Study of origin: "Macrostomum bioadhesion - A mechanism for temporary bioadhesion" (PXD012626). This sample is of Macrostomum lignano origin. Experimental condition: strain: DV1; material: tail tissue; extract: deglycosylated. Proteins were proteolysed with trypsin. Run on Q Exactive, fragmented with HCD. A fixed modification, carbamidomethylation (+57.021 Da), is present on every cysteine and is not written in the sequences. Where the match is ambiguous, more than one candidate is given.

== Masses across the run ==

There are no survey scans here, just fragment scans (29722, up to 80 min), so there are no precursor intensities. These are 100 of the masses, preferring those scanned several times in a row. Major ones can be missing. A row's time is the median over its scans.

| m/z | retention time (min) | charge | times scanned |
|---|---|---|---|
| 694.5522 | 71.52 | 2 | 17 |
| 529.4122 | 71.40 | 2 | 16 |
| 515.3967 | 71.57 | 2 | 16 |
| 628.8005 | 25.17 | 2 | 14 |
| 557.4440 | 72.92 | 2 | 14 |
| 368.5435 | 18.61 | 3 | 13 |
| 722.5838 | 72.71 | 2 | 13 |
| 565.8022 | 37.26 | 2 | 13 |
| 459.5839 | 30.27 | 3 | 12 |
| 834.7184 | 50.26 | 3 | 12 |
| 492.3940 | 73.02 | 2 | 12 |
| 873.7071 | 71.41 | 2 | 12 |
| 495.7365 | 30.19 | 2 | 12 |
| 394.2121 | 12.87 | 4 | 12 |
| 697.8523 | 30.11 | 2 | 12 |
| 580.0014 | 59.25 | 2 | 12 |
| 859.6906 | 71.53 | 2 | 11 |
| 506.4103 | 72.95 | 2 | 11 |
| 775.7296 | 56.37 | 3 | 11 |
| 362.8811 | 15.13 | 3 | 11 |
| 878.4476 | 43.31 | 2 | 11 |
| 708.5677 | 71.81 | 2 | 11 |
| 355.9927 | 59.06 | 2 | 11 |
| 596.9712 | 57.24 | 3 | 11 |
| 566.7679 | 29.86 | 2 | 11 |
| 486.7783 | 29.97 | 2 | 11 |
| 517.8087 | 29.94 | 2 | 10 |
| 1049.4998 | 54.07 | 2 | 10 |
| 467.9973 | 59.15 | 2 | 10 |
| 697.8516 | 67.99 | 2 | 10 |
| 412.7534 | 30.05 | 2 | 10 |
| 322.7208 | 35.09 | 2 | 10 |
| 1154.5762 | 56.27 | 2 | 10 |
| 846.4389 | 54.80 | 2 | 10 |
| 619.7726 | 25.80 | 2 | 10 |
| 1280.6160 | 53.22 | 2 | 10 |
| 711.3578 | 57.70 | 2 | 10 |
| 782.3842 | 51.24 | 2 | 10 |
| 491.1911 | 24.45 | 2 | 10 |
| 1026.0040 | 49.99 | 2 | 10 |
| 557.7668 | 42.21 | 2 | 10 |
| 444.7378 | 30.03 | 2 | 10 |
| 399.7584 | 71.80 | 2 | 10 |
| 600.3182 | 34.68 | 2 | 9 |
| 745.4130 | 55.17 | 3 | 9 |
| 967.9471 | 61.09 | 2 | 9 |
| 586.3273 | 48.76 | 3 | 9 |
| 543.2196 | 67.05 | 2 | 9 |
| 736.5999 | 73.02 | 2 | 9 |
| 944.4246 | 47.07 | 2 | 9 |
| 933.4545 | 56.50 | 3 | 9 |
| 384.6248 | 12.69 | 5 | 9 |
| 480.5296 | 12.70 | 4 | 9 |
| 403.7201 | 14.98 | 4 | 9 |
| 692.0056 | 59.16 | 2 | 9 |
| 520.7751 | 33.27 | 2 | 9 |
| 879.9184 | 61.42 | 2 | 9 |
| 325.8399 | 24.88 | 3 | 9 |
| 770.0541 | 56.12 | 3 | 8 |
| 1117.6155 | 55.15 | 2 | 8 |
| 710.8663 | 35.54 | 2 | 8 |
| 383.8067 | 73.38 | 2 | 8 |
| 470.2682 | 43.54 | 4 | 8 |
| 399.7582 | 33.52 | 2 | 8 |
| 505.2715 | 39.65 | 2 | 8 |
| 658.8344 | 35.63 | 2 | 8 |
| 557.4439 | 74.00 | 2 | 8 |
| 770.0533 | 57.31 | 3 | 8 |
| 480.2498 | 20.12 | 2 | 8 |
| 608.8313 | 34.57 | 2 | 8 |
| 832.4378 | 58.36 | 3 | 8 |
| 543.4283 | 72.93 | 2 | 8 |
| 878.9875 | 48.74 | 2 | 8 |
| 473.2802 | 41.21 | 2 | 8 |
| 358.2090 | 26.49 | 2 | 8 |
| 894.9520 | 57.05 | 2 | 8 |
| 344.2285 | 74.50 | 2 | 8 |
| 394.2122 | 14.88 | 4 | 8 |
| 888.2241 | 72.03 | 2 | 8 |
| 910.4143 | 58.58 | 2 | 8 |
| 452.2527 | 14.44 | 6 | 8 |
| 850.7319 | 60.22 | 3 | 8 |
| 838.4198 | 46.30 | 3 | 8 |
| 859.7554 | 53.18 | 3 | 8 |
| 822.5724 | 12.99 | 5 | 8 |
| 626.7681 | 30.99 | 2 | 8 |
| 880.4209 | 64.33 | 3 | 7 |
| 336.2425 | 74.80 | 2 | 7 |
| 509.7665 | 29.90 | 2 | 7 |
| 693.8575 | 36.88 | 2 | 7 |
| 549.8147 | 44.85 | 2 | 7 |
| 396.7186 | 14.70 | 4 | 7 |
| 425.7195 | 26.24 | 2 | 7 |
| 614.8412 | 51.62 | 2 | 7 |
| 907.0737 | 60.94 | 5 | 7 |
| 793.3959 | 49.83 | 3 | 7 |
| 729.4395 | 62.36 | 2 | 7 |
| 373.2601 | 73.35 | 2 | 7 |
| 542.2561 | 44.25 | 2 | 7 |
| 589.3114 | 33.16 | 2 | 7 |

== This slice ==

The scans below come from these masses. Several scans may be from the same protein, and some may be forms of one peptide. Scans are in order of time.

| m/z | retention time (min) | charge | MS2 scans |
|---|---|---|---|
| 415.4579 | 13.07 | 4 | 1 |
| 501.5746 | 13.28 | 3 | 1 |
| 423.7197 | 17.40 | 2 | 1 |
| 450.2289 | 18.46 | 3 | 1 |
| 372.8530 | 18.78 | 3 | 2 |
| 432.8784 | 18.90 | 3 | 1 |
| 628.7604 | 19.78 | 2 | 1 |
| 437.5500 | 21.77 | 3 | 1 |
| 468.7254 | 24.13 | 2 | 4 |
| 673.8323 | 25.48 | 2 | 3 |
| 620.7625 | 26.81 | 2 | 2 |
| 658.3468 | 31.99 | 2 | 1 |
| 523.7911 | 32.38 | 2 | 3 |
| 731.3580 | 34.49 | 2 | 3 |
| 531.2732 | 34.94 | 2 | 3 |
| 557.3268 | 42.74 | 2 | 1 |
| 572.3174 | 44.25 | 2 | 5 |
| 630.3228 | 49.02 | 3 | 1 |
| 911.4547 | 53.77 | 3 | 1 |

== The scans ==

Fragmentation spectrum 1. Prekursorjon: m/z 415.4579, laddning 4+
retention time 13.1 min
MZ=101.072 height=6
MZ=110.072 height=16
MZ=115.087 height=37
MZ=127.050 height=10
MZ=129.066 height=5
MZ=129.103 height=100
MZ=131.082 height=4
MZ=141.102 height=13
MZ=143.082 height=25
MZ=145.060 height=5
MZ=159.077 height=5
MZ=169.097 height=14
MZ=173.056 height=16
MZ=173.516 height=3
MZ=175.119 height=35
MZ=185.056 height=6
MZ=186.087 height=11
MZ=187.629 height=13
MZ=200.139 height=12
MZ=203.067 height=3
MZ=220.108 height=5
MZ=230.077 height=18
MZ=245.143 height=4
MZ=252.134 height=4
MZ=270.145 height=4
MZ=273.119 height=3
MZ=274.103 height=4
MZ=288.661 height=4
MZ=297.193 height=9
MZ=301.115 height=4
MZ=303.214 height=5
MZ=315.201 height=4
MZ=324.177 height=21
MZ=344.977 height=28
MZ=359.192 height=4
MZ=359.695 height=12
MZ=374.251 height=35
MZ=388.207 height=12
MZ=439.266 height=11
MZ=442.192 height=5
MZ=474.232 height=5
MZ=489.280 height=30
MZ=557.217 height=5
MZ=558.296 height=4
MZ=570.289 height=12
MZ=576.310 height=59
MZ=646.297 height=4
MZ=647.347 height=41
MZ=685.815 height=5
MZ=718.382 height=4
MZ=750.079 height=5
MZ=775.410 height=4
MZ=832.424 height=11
Leading candidate: AAKPATGDDGGAASDAKR
Confidence: very strong
Peak annotations: y5 at 576.310; y6 at 647.347; a2 at 115.087; y1 at 175.119; y3 at 374.251; y4 at 489.280; b2 at 143.082; y6(2+) at 324.177; DGG internal at 230.077; GD internal at 173.056; PA internal at 169.097; PA-CO internal at 141.102; y3(2+) at 187.629; y8(2+) at 388.207; y7(2+) at 359.695; AK internal at 200.139; b5 at 439.266; GGA internal at 186.087; y9 at 832.424; AKP internal at 297.193; SD-H2O internal at 185.056; GA-CO internal at 101.072; GA internal at 129.066; y15-H2O(2+) at 685.815; PATGD internal at 442.192; GD-CO internal at 145.060; TG internal at 159.077; y10(2+) at 474.232; y2 at 303.214; PATGDD internal at 557.217; y5(2+) at 288.661; y7 at 718.382; PAT internal at 270.145; y8 at 775.410; y5-H2O at 558.296; DGGA internal at 301.115; TGD internal at 274.103; y4(2+) at 245.143; TG-CO internal at 131.082; y14(2+) at 646.297; PAT-H2O internal at 252.134; SD internal at 203.067

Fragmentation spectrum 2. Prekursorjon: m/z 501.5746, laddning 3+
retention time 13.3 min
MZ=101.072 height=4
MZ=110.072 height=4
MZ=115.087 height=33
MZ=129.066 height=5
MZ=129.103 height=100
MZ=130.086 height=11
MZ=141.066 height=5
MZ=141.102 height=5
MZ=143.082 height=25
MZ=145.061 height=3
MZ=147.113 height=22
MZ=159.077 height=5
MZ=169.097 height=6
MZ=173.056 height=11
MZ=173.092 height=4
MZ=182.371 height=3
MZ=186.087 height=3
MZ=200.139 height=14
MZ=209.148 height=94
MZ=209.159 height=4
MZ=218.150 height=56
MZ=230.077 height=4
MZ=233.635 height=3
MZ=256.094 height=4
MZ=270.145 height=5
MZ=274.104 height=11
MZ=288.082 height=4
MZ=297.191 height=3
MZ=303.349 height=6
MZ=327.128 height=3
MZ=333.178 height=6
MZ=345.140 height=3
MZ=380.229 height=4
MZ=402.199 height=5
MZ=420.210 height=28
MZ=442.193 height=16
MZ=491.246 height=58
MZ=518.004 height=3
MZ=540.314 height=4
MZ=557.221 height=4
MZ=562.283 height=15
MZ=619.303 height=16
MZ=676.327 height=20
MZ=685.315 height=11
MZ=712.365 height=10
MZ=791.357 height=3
Relative to scan 1, this peptide measures about 156.10 Da lighter. The peaks in common include scan 1's b2. Moved by the same mass: that scan's y2 to 147.113 (y1 here), y3 to 218.150 (y2 here), y4 to 333.178 (y3 here), y5 to 420.210 (y4 here), y6 to 491.246 (y5 here).
Leading candidate: AAKPATGDDGGAASDAK
Confidence: very strong
Peak annotations: y1-H2O at 129.103; y5 at 491.246; y2 at 218.150; a2 at 115.087; y4 at 420.210; b2 at 143.082; y1 at 147.113; y8 at 676.327; PATGD internal at 442.193; y7 at 619.303; y6 at 562.283; y2-H2O at 200.139; TGD internal at 274.104; GD internal at 173.056; y1-NH3 at 130.086; b8 at 712.365; PA internal at 169.097; y3 at 333.178; PA-CO internal at 141.102; GA internal at 129.066; y4-H2O at 402.199; TG internal at 159.077; TG-H2O internal at 141.066; PAT internal at 270.145; DGG internal at 230.077; GA-CO internal at 101.072; AT internal at 173.092; GDD internal at 288.082; TGD-H2O internal at 256.094; b6 at 540.314; PATGDD internal at 557.221; GD-CO internal at 145.061; y9 at 791.357; ATGD internal at 345.140; AKP internal at 297.191; GGA internal at 186.087

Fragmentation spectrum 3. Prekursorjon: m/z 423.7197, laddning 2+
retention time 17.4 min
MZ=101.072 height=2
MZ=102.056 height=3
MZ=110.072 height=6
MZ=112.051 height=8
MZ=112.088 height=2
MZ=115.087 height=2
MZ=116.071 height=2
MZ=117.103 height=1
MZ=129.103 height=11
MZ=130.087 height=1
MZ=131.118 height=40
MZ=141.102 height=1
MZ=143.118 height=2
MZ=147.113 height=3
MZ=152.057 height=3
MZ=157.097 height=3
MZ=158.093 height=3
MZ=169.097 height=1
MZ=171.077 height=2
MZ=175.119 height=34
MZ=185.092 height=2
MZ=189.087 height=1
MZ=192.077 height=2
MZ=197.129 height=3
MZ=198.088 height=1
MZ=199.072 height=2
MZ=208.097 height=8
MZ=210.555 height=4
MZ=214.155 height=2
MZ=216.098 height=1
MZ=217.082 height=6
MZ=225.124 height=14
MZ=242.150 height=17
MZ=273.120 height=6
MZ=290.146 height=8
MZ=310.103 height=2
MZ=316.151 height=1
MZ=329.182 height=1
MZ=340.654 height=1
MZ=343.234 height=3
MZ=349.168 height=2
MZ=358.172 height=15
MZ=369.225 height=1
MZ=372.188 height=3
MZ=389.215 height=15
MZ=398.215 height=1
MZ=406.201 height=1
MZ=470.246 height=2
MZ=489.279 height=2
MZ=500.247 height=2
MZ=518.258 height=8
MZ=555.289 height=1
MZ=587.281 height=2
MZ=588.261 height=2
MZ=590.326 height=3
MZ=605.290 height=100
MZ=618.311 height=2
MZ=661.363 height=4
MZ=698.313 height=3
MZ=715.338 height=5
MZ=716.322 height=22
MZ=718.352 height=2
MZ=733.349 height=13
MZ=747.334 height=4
Leading candidate: LQSEVDR
Confidence: very strong
Peak annotations: y5 at 605.290; y1 at 175.119; y6-NH3 at 716.322; b2 at 242.150; y6-H2O(2+) at 358.172; y3 at 389.215; b2-NH3 at 225.124; y6 at 733.349; y4 at 518.258; y2 at 290.146; SE internal at 217.082; y2-NH3 at 273.120; y6-H2O at 715.338; y3-NH3 at 372.188; immonium E at 102.056; y1-NH3 at 158.093; immonium Q at 101.072; y4-H2O at 500.247; SE-H2O internal at 199.072; a2 at 214.155; y5-NH3 at 588.261; y5-H2O at 587.281; immonium R-NH3 at 112.088; SEV internal at 316.151; b3 at 329.182; SE-CO internal at 189.087; QS-H2O internal at 198.088; QS internal at 216.098

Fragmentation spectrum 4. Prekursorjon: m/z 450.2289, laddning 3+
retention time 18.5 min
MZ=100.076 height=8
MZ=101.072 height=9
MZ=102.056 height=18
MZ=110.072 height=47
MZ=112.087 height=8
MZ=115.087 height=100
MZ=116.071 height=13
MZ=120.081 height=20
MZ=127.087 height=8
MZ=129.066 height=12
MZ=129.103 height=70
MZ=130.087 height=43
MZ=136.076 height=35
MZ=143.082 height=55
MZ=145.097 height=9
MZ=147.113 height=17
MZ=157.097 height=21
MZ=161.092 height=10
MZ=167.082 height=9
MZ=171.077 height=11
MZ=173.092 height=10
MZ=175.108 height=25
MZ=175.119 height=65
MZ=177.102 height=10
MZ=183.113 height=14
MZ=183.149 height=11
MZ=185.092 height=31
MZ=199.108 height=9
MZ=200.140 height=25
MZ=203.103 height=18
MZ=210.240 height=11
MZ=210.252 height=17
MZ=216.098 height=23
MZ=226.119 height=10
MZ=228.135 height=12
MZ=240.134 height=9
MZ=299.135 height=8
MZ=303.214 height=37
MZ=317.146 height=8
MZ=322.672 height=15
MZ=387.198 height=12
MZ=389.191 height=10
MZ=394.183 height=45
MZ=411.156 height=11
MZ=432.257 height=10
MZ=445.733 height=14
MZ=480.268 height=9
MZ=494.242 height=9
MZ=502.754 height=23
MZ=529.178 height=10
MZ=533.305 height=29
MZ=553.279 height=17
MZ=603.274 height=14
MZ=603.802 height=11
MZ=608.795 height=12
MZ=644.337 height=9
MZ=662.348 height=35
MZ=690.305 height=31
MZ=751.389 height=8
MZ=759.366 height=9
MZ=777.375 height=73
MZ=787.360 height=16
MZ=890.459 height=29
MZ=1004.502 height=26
Leading candidate: AATTNLDETEKR
Confidence: very strong
Peak annotations: a2 at 115.087; y6 at 777.375; y1 at 175.119; b2 at 143.082; y2 at 303.214; y5 at 662.348; TT-H2O internal at 185.092; y7 at 890.459; y4 at 533.305; y8 at 1004.502; TT-CO internal at 175.108; NL-CO internal at 200.140; y8(2+) at 502.754; TN internal at 216.098; immonium E at 102.056; TT internal at 203.103; y9(2+) at 553.279; y5-H2O(2+) at 322.672; y7(2+) at 445.733; NL internal at 228.135; y10(2+) at 603.802; y3 at 432.257; AT internal at 173.092; b3-H2O at 226.119; y6(2+) at 389.191; y8-NH3(2+) at 494.242; y5-H2O at 644.337; y6-H2O at 759.366; AT-CO internal at 145.097; TTN internal at 317.146; TTN-H2O internal at 299.135; immonium R-NH3 at 112.087

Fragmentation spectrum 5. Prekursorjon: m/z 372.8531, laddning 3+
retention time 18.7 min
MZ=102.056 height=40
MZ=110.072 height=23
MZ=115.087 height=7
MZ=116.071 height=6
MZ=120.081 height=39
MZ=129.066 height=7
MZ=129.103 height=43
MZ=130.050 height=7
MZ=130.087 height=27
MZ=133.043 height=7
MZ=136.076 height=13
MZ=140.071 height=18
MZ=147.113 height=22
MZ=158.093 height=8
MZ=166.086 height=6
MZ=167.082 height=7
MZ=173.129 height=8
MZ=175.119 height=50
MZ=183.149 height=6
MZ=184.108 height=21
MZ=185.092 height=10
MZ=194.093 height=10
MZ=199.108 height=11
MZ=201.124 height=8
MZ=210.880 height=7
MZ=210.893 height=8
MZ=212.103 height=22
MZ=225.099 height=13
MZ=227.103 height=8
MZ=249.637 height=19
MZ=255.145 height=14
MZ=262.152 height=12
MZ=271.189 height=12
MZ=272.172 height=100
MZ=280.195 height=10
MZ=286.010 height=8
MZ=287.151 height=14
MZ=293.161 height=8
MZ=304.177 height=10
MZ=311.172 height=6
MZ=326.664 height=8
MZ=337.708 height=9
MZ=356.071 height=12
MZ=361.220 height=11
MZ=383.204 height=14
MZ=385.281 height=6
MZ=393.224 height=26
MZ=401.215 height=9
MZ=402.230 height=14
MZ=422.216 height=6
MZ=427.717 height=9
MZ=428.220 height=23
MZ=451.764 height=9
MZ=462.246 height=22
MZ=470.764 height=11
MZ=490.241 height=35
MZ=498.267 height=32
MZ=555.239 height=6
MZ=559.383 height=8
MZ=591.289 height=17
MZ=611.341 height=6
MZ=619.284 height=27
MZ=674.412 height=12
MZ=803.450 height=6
Leading candidate: FRGEEPEPR
Confidence: very strong
Peak annotations: y2 at 272.172; y1 at 175.119; immonium E at 102.056; immonium F at 120.081; b4 at 490.241; y4 at 498.267; b5 at 619.284; a4 at 462.246; y4(2+) at 249.637; a5 at 591.289; y2-NH3 at 255.145; y3-H2O at 383.204; b2-NH3 at 287.151; b2 at 304.177; y3 at 401.215; y1-NH3 at 158.093

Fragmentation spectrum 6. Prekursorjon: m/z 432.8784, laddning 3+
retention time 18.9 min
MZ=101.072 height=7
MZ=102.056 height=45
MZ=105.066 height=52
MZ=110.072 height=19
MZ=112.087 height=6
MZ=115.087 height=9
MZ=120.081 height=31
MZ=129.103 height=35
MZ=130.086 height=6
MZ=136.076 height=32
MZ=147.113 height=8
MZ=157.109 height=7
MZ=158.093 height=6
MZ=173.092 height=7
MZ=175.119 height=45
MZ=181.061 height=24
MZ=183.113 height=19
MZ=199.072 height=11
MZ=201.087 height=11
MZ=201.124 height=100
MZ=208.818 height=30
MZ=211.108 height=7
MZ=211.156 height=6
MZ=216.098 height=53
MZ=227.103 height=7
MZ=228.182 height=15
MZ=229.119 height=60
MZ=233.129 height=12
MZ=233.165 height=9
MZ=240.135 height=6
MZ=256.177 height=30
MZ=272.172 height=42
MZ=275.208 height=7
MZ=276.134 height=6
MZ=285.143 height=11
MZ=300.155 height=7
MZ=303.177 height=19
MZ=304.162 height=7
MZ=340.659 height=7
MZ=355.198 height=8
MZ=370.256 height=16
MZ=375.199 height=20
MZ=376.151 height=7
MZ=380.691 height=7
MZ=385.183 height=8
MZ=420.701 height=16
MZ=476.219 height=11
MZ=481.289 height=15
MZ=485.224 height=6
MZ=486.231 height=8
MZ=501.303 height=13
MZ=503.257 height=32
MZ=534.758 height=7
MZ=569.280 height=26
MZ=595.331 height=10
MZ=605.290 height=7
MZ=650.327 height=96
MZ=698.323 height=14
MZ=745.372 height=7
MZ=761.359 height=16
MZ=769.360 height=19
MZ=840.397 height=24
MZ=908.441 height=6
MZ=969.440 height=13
Leading candidate: VEVEAAEHEQR
Confidence: very strong
Peak annotations: a2 at 201.124; b2 at 229.119; immonium E at 102.056; y1 at 175.119; y4 at 569.280; y7 at 840.397; immonium H at 110.072; y6 at 769.360; y2 at 303.177; y7(2+) at 420.701; y5 at 698.323; y8 at 969.440; y4(2+) at 285.143; y8-H2O(2+) at 476.219; y6(2+) at 385.183; y5-H2O(2+) at 340.659; VEA internal at 300.155; immonium Q at 101.072; b2-H2O at 211.108; y9(2+) at 534.758; y1-H2O at 157.109; y8(2+) at 485.224; y1-NH3 at 158.093; immonium R-NH3 at 112.087

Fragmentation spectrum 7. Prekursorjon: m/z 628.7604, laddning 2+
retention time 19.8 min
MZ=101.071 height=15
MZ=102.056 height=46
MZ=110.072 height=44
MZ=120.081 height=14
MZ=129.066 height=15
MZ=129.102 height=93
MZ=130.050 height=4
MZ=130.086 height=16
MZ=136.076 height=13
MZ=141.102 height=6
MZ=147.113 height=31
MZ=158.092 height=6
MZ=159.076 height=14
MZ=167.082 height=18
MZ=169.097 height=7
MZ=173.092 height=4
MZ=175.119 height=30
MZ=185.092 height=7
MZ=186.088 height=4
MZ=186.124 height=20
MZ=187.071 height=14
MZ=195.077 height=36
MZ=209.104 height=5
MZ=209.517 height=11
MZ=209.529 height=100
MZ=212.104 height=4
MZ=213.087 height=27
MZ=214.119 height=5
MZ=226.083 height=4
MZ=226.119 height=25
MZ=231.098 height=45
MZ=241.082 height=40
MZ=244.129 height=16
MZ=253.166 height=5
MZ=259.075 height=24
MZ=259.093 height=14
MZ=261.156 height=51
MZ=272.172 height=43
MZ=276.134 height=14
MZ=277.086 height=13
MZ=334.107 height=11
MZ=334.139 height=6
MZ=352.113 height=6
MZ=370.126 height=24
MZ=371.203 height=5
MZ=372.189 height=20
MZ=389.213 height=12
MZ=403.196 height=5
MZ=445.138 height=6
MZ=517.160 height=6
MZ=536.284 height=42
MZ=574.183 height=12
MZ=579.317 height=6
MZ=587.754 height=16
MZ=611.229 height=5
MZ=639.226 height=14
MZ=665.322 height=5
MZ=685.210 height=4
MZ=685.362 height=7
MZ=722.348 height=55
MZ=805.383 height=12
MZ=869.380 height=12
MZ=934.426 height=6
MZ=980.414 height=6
Leading candidate: EEEM[+15.9949]GEFQNK
Confidence: very strong
Peak annotations: y1-H2O at 129.102; y6 at 722.348; y2 at 261.156; a1 at 102.056; a2 at 231.098; y4 at 536.284; b2-H2O at 241.082; y1 at 147.113; b3-H2O at 370.126; y3-NH3 at 372.189; y2-NH3 at 244.129; y1-NH3 at 130.086; immonium Q at 101.071; immonium F at 120.081; b2 at 259.093; y7-CH4SO at 805.383; y3 at 389.213; y7 at 869.380; b5-H2O at 574.183; EM[+15.9949]G internal at 334.107; b4-H2O at 517.160; y8-CH4SO at 934.426; y8-H2O at 980.414; GEF internal at 334.139; y3-H2O at 371.203; y5 at 665.322

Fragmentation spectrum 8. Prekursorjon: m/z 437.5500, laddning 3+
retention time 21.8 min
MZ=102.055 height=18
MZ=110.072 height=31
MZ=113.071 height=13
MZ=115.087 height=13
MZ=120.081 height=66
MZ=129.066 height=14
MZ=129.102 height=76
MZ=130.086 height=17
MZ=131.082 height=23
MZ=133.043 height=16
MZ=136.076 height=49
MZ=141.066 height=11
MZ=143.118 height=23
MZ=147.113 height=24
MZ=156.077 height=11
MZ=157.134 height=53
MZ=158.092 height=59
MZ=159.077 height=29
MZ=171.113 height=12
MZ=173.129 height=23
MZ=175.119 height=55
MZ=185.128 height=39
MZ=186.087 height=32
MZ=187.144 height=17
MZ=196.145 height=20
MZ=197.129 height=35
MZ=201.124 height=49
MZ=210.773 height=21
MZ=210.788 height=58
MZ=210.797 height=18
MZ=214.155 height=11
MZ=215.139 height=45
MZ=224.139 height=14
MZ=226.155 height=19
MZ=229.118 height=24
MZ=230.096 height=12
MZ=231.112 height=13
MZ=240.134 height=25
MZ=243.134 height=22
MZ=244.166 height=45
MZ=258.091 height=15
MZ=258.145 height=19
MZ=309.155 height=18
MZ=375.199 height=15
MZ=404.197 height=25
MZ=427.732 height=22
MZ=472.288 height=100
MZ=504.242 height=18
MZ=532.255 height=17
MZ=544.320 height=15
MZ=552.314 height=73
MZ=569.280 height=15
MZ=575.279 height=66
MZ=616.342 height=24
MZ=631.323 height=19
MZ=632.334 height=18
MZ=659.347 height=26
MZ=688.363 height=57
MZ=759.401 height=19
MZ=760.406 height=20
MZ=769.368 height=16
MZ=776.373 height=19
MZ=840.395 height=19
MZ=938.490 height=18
Leading candidate: VEIEAAEHEQR
Confidence: strong
Peak annotations: y1-NH3 at 158.092; y1 at 175.119; a2 at 201.124; immonium H at 110.072; b2 at 229.118; y7 at 840.395; immonium E at 102.055; y4 at 569.280

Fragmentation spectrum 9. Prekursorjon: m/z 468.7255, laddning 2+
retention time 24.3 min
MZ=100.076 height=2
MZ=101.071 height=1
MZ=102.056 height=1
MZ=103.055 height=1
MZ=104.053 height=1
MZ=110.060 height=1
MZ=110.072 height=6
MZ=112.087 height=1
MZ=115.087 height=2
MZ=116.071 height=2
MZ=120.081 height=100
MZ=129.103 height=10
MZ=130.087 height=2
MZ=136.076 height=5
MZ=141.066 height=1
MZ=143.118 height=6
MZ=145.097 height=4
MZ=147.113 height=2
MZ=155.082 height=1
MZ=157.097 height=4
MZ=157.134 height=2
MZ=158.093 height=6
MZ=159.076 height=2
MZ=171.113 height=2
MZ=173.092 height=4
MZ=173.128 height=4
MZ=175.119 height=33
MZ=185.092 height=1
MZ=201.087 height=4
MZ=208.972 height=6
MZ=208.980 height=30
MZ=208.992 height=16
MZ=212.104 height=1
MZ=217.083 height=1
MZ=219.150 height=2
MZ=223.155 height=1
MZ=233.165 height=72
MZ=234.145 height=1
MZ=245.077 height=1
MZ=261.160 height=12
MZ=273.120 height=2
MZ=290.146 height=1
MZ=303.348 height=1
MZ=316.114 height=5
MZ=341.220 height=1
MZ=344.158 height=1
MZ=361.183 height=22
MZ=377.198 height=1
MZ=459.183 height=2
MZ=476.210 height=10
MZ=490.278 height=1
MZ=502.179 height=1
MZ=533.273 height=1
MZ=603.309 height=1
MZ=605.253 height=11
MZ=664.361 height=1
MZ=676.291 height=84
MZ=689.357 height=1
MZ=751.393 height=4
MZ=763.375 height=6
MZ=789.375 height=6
Leading candidate: FIAEDADR
Confidence: very strong
Peak annotations: immonium F at 120.081; y6 at 676.291; a2 at 233.165; y1 at 175.119; y3 at 361.183; b2 at 261.160; y5 at 605.253; y4 at 476.210; y7 at 789.375; y1-NH3 at 158.093; AED internal at 316.114; AE-CO internal at 173.092; AE internal at 201.087; y2-NH3 at 273.120; y4-NH3 at 459.183; y2 at 290.146; y3-NH3 at 344.158; immonium E at 102.056; immonium R-NH3 at 112.087; ED-CO internal at 217.083; ED internal at 245.077

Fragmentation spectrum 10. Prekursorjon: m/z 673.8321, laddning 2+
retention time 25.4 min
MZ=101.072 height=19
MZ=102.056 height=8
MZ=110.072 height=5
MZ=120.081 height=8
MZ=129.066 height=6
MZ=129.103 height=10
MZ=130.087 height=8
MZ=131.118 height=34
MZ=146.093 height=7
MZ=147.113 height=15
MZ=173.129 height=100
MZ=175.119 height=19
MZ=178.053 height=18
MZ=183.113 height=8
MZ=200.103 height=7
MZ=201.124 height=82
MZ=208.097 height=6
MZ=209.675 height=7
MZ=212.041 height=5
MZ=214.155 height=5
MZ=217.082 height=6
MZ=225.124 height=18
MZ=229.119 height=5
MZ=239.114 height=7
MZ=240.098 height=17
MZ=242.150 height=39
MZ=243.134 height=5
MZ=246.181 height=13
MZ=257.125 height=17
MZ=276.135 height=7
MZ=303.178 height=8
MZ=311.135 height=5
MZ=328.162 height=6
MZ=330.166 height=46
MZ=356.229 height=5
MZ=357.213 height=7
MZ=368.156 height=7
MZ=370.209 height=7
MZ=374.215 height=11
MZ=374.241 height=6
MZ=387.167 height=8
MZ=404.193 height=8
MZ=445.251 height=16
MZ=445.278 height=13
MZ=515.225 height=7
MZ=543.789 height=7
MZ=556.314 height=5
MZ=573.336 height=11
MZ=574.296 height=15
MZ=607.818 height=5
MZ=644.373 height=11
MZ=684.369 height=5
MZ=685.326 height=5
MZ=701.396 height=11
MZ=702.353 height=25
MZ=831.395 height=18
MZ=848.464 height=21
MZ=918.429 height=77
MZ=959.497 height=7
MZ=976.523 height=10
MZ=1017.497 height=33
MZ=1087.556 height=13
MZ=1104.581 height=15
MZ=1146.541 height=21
Leading candidate: SLEVSEQEAAQR
Confidence: very strong
Peak annotations: a2 at 173.129; b2 at 201.124; y8 at 918.429; b3 at 330.166; y9 at 1017.497; y6 at 702.353; y10 at 1146.541; immonium Q at 101.072; y1 at 175.119; y7 at 831.395; LE-H2O internal at 225.124; y4 at 445.251; y5 at 574.296; y3 at 374.215; immonium E at 102.056; b2-H2O at 183.113; y2 at 303.178; AQ internal at 200.103; SE internal at 217.082; LE internal at 243.134; y6-NH3 at 685.326; EV internal at 229.119

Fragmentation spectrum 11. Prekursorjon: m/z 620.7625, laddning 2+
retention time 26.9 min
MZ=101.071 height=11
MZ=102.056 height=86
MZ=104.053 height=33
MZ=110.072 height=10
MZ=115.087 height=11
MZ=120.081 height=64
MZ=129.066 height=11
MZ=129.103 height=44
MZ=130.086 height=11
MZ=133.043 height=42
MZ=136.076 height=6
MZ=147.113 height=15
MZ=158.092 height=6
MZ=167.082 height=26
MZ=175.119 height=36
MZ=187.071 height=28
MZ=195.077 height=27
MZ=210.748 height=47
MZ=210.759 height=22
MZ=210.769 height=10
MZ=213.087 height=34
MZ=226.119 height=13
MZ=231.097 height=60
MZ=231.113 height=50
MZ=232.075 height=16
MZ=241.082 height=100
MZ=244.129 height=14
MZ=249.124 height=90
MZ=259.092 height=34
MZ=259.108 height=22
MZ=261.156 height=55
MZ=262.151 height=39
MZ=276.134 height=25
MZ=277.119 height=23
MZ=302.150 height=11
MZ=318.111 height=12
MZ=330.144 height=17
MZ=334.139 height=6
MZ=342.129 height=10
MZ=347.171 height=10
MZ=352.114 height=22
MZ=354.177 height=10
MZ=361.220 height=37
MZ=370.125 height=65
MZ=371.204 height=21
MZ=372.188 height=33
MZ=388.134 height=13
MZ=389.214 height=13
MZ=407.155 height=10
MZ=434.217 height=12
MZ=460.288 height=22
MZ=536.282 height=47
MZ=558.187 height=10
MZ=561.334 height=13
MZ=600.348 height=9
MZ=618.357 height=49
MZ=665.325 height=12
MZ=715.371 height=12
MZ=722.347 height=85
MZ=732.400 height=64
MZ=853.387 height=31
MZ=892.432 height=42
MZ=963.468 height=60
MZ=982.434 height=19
Relative to scan 7, the neutral mass is about 16.00 Da lighter. The peaks in common include scan 7's b2, y1, y2, y3, y4, y5 and y6. Shifted by that mass: that scan's y7 to 853.387.
Leading candidate: EEEMGEFQNK
Confidence: very strong
Peak annotations: b2-H2O at 241.082; EF-CO internal at 249.124; a1 at 102.056; y6 at 722.347; b3-H2O at 370.125; immonium F at 120.081; a2 at 231.097; y2 at 261.156; y4 at 536.282; y1-H2O at 129.103; b2 at 259.092; y3-NH3 at 372.188; immonium M at 104.053; y7 at 853.387; GE internal at 187.071; FQ internal at 276.134; EF internal at 277.119; EF-H2O internal at 259.108; y3-H2O at 371.204; y8 at 982.434; y1 at 147.113; y2-NH3 at 244.129; y3 at 389.214; b3 at 388.134; EMG internal at 318.111; y5 at 665.325; y1-NH3 at 130.086; immonium Q at 101.071; b5-H2O at 558.187; GEF internal at 334.139

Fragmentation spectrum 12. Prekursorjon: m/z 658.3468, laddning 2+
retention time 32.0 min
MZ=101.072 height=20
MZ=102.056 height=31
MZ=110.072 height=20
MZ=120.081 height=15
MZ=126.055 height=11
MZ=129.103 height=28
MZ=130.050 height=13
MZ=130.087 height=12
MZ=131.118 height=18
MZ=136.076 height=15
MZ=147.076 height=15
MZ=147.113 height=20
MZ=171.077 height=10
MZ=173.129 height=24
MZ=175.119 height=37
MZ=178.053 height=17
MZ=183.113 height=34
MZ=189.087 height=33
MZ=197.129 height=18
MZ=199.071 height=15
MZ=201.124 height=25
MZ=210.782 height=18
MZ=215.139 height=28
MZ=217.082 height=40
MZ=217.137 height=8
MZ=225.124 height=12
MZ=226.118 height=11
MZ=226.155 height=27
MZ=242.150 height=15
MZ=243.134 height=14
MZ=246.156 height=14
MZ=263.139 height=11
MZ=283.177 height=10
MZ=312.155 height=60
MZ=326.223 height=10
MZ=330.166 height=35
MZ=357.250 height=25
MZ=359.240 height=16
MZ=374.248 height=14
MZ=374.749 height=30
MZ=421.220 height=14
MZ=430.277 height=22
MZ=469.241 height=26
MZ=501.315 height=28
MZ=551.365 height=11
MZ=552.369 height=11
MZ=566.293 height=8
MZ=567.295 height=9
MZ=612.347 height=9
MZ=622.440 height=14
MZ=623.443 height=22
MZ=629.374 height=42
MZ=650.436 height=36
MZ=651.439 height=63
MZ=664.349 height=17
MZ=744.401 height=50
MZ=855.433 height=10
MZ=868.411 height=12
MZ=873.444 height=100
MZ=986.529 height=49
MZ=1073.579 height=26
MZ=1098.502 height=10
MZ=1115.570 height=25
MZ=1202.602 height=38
Leading candidate: ISEIEDQAALAR
Confidence: very strong
Peak annotations: y8 at 873.444; b3-H2O at 312.155; y7 at 744.401; y9 at 986.529; y6 at 629.374; SE internal at 217.082; y11 at 1202.602; y1 at 175.119; b3 at 330.166; b2-H2O at 183.113; SE-CO internal at 189.087; immonium E at 102.056; y5 at 501.315; EI-CO internal at 215.139; b2 at 201.124; y10 at 1115.570; a2 at 173.129; y4 at 430.277; immonium Q at 101.072; y3 at 359.240; SE-H2O internal at 199.071; y2 at 246.156; EI internal at 243.134; b8-H2O at 868.411; EI-H2O internal at 225.124; y8-H2O at 855.433; y6-NH3 at 612.347
Likely interfering peptide: RPVVVVPPPPQQ, 2+, precursor 656.89. Ions: y1 at 147.076; y4 at 469.241; b5 at 551.365; y5 at 566.293; b6 at 650.436

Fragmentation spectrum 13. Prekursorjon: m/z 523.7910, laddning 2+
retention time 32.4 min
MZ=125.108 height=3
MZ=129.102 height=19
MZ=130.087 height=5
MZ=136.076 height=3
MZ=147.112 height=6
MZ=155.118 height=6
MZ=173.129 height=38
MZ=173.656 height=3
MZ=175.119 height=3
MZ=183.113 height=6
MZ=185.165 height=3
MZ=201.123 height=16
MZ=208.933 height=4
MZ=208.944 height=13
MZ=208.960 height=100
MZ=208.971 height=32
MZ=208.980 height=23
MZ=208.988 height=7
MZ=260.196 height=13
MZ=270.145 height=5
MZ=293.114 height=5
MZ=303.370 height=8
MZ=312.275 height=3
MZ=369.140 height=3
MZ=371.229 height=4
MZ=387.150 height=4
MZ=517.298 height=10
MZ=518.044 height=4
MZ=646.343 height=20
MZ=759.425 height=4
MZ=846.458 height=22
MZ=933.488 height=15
Leading candidate: LSSLEEQLK
Confidence: very strong
Peak annotations: a2 at 173.129; y7 at 846.458; y5 at 646.343; y1-H2O at 129.102; b2 at 201.123; y8 at 933.488; y2 at 260.196; y4 at 517.298; b2-H2O at 183.113; y1 at 147.112; y1-NH3 at 130.087; b3-H2O at 270.145; y6 at 759.425; y3-NH3 at 371.229; EEQ internal at 387.150; EEQ-H2O internal at 369.140

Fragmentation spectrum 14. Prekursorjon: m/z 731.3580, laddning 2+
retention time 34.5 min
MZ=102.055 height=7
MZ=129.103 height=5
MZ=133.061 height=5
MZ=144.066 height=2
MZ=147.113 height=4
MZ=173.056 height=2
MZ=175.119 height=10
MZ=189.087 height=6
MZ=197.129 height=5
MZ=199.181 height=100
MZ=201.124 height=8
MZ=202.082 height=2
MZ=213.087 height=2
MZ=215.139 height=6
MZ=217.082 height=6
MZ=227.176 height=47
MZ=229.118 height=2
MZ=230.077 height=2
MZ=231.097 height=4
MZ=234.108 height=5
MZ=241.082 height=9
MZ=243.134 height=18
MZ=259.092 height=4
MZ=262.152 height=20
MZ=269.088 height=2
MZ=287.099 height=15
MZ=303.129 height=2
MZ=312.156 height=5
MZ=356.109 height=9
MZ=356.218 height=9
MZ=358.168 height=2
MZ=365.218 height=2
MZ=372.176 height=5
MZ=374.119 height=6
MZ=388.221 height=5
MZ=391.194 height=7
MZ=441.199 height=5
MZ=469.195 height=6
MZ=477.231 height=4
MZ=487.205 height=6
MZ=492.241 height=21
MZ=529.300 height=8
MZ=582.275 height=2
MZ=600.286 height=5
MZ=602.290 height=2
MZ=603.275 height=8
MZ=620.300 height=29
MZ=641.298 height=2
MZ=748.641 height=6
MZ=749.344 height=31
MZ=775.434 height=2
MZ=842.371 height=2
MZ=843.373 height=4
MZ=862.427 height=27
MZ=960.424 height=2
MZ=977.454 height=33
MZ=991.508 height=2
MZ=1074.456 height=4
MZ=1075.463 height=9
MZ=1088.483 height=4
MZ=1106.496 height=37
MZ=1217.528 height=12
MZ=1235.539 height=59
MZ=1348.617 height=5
Leading candidate: LLEEDLEQTESR
Confidence: very strong
Peak annotations: a2 at 199.181; y10 at 1235.539; b2 at 227.176; y9 at 1106.496; y8 at 977.454; y6 at 749.344; y5 at 620.300; y7 at 862.427; y4 at 492.241; y2 at 262.152; LE internal at 243.134; y10-H2O at 1217.528; y1 at 175.119; EED-H2O internal at 356.109; EE-H2O internal at 241.082; b3 at 356.218; y5-NH3 at 603.275; DL-CO internal at 201.124; immonium E at 102.055; y3 at 391.194; LE-CO internal at 215.139; EED internal at 374.119; LEED internal at 487.205; ES internal at 217.082; ES-CO internal at 189.087; y11 at 1348.617; b5 at 600.286; LEE internal at 372.176; EE internal at 259.092; TE internal at 231.097; y9-H2O at 1088.483; y5-H2O at 602.290; y8-NH3 at 960.424; TE-H2O internal at 213.087; DL internal at 229.118; b5-H2O at 582.275
Likely interfering peptide: DGGGVTMAMYNTDK, 2+, precursor 730.32. Ions: y1 at 147.113; b2 at 173.056; b3 at 230.077; b4 at 287.099; y4 at 477.231; y7 at 842.371; y9 at 1074.456

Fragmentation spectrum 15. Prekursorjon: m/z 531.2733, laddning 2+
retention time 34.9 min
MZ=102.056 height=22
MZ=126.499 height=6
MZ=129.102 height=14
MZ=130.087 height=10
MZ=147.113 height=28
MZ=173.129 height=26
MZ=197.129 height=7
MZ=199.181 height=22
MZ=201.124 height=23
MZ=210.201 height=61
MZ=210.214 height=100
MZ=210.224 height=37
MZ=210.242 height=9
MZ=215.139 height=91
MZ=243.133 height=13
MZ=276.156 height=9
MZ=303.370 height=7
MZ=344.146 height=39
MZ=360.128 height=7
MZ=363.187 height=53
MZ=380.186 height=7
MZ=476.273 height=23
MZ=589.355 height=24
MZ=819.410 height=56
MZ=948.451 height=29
Leading candidate: LEDDLLSEK
Confidence: very strong
Peak annotations: a2 at 215.139; y7 at 819.410; y3 at 363.187; DDL internal at 344.146; y8 at 948.451; y1 at 147.113; LS-CO internal at 173.129; y5 at 589.355; LS internal at 201.124; y4 at 476.273; immonium E at 102.056; y1-H2O at 129.102; b2 at 243.133; y1-NH3 at 130.087; y2 at 276.156

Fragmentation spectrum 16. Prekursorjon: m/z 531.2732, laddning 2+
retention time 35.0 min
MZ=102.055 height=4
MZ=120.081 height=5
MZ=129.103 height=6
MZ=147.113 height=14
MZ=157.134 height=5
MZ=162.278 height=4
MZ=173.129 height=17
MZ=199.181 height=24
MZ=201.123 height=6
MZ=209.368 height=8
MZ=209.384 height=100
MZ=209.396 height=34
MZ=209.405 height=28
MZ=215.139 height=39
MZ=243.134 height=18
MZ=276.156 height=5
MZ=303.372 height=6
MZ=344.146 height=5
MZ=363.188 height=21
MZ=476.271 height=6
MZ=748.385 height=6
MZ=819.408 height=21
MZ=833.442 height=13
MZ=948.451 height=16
The same precursor as scan 15 and at about the same time. Shared peaks include that scan's b2, y1, y2, y3, y4, y7 and y8.
Leading candidate: LEDDLLSEK
Confidence: very strong
Peak annotations: a2 at 215.139; y3 at 363.188; y7 at 819.408; b2 at 243.134; y8 at 948.451; y1 at 147.113; y4 at 476.271; y1-H2O at 129.103; DDL internal at 344.146; y2 at 276.156; immonium E at 102.055

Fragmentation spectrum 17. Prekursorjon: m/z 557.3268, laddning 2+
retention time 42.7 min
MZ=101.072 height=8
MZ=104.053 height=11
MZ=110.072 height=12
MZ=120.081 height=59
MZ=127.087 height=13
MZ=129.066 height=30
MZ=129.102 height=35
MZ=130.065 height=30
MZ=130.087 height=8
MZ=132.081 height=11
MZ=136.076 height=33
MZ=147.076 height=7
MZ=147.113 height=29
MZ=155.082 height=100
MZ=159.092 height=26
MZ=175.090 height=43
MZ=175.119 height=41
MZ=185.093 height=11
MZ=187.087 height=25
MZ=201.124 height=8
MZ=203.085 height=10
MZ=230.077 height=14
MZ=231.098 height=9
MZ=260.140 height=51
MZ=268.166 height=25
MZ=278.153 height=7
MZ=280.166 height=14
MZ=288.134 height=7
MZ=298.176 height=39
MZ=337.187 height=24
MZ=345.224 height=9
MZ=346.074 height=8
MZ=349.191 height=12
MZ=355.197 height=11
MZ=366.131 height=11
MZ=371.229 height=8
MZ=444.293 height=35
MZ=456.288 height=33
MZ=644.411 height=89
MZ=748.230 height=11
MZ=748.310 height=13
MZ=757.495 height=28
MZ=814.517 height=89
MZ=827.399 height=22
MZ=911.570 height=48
Leading candidate: MAPGLSIVAVR
Confidence: very strong
Peak annotations: y8 at 814.517; y6 at 644.411; y9 at 911.570; a2 at 175.090; y1 at 175.119; y4 at 444.293; y9(2+) at 456.288; y7 at 757.495; PGL internal at 268.166; PGLS internal at 355.197; immonium M at 104.053; b2 at 203.085; y3 at 345.224; GLSI internal at 371.229

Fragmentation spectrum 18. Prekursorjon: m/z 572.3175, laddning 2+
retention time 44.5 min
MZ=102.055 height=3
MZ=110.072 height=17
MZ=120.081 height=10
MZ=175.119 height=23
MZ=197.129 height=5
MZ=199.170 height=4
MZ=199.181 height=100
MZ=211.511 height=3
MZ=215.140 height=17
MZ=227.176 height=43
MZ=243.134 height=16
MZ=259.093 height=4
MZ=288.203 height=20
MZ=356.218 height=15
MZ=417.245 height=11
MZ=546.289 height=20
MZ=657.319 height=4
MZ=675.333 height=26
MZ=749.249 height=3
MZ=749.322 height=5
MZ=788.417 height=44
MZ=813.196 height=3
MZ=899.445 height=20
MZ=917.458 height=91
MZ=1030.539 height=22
Leading candidate: ILELEEELR
Confidence: very strong
Peak annotations: a2 at 199.181; y7 at 917.458; y6 at 788.417; b2 at 227.176; y5 at 675.333; y1 at 175.119; y8 at 1030.539; y4 at 546.289; y2 at 288.203; y7-H2O at 899.445; LE-CO internal at 215.140; LE internal at 243.134; b3 at 356.218; y3 at 417.245; y5-H2O at 657.319; EE internal at 259.093; immonium E at 102.055

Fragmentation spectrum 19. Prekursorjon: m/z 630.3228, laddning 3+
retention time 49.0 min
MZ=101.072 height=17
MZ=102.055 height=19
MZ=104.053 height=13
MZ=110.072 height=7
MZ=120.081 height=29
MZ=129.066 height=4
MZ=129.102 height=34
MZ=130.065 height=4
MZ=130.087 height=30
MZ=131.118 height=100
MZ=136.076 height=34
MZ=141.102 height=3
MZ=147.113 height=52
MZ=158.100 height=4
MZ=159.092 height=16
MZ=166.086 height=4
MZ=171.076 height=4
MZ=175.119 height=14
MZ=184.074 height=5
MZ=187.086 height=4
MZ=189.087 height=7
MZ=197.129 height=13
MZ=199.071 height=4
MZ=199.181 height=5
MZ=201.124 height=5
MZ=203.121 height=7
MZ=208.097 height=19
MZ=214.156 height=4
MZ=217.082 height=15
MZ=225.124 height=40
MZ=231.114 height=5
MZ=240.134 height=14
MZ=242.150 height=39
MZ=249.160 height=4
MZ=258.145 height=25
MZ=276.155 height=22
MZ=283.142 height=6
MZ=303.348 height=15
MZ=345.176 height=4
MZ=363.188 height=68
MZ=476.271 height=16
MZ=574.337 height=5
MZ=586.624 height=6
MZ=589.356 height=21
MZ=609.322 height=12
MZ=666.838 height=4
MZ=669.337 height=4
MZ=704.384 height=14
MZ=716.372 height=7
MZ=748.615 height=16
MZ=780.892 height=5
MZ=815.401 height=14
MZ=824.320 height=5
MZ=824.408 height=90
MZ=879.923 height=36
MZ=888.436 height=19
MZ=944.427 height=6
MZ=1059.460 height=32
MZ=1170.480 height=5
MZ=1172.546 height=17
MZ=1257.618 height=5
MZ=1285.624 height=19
Compared with scan 15, this peptide measures about 827.41 Da heavier. Recurring here: scan 15's y1, y2, y3, y4 and y5.
Leading candidate: LQSEVDRLEDDLLSEK
Confidence: very strong
Peak annotations: y14(2+) at 824.408; y3 at 363.188; y1 at 147.113; b2-NH3 at 225.124; b2 at 242.150; y15-NH3(2+) at 879.923; y1-H2O at 129.102; y1-NH3 at 130.087; y2-H2O at 258.145; y2 at 276.155; y5 at 589.356; immonium E at 102.055; y15(2+) at 888.436; immonium Q at 101.072; y4 at 476.271; SE internal at 217.082; y14-H2O(2+) at 815.401; y6 at 704.384; y10(2+) at 609.322; y12(2+) at 716.372; SE-CO internal at 189.087; LS internal at 201.124; y13(2+) at 780.892; y11(2+) at 666.838; a2 at 214.156; y3-H2O at 345.176; SE-H2O internal at 199.071

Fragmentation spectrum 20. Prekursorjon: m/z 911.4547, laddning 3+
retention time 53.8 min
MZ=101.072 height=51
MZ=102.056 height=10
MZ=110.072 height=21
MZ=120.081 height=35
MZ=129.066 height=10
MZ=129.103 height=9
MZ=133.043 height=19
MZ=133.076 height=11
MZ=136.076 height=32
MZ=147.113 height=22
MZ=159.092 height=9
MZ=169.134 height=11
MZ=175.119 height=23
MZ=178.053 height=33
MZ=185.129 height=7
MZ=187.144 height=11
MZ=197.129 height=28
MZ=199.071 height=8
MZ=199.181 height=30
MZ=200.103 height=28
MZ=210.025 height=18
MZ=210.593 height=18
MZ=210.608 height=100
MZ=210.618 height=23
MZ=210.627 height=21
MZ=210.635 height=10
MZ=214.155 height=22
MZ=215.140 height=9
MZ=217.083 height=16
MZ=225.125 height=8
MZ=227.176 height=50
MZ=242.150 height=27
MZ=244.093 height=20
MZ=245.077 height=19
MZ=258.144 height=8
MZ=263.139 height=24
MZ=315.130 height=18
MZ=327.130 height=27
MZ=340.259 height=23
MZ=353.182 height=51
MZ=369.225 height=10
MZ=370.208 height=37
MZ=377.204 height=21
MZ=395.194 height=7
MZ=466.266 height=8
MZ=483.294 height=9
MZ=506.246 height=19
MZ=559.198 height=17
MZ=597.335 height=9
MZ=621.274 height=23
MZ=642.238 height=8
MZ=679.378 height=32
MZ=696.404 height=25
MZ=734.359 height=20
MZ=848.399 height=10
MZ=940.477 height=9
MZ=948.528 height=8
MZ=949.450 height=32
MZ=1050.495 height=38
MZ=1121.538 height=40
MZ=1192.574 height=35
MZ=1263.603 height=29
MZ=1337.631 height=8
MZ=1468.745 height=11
Leading candidate: QLQINVDEAQDTLAAATTNLDETEK via the M+1 peak
Confidence: strong
Peak annotations: a1 at 101.072; b3-NH3 at 353.182; y10 at 1121.538; y9 at 1050.495; b3 at 370.208; y11 at 1192.574; y8 at 949.450; b6-NH3 at 679.378; y12 at 1263.603; AQ internal at 200.103; TL-H2O internal at 197.129; b2 at 242.150; b6 at 696.404; y5 at 621.274; a2 at 214.155; y1 at 147.113; y3 at 377.204; y6 at 734.359; QD internal at 244.093; y4 at 506.246; DE internal at 245.077; AQD internal at 315.130; DT internal at 217.083; TL-CO internal at 187.144; immonium E at 102.056; y7 at 848.399; b4 at 483.294; b8 at 940.477; y1-H2O at 129.103; b5 at 597.335; TL internal at 215.140; b2-NH3 at 225.125; DT-H2O internal at 199.071; b4-NH3 at 466.266; y2-H2O at 258.144; b12-H2O at 1337.631; LA internal at 185.129

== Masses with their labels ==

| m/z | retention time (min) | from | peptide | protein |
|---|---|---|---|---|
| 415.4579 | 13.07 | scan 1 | AAKPATGDDGGAASDAKR | cystathionine gamma-lyase (A0A1I8HKR2) |
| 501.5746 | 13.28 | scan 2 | AAKPATGDDGGAASDAK | cystathionine gamma-lyase (A0A1I8HKR2) |
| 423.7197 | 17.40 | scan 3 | LQSEVDR | Tropomyosin (A0A1I8GL69) |
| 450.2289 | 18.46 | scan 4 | AATTNLDETEKR | Tropomyosin (A0A1I8GL69) |
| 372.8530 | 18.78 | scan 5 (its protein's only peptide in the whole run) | FRGEEPEPR | Sulfurtransferase (A0A1I8GYW8) (rests on one peptide) |
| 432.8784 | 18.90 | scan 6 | VEVEAAEHEQR | a variant or close relative of Tropomyosin (A0A1I8GL69) |
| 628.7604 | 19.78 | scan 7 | EEEM[+15.9949]GEFQNK | Tropomyosin (A0A1I8GL69) |
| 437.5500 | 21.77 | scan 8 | VEIEAAEHEQR | Tropomyosin (A0A1I8GL69) |
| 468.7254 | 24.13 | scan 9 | FIAEDADR | Tropomyosin (A0A1I8GL69) |
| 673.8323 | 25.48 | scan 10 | SLEVSEQEAAQR | Tropomyosin (A0A1I8GL69) |
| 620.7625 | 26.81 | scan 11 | EEEMGEFQNK | Tropomyosin (A0A1I8GL69) |
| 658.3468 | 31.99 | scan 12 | ISEIEDQAALAR | PHB domain-containing protein (A0A1I8IS97) |
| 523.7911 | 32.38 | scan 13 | LSSLEEQLK | Tropomyosin (A0A1I8GL69) |
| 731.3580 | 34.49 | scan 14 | LLEEDLEQTESR | Tropomyosin (A0A1I8GL69) |
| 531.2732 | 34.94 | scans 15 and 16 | LEDDLLSEK | Tropomyosin (A0A1I8GL69) |
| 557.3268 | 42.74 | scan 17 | MAPGLSIVAVR | PHB domain-containing protein (A0A1I8IS97) |
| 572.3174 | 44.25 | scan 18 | ILELEEELR | a variant or close relative of Tropomyosin (A0A1I8GL69) |
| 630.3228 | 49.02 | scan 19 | LQSEVDRLEDDLLSEK | Tropomyosin (A0A1I8GL69) |
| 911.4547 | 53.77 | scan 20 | QLQINVDEAQDTLAAATTNLDETEK via the M+1 peak | Tropomyosin (A0A1I8GL69) |

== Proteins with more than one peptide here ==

- Scans 1 and 2: 2 peptides of cystathionine gamma-lyase (A0A1I8HKR2). These scans cover residues 399-416 of its 424 residues.
- Scans 3, 4, 6, 7, 8, 9, 10, 11, 13, 14, 15, 16, 18, 19 and 20: 13 peptides of Tropomyosin (A0A1I8GL69) or of its close relatives.
- Scans 12 and 17: 2 peptides of PHB domain-containing protein (A0A1I8IS97). These scans cover residues 122-132 and 205-216 of its 426 residues.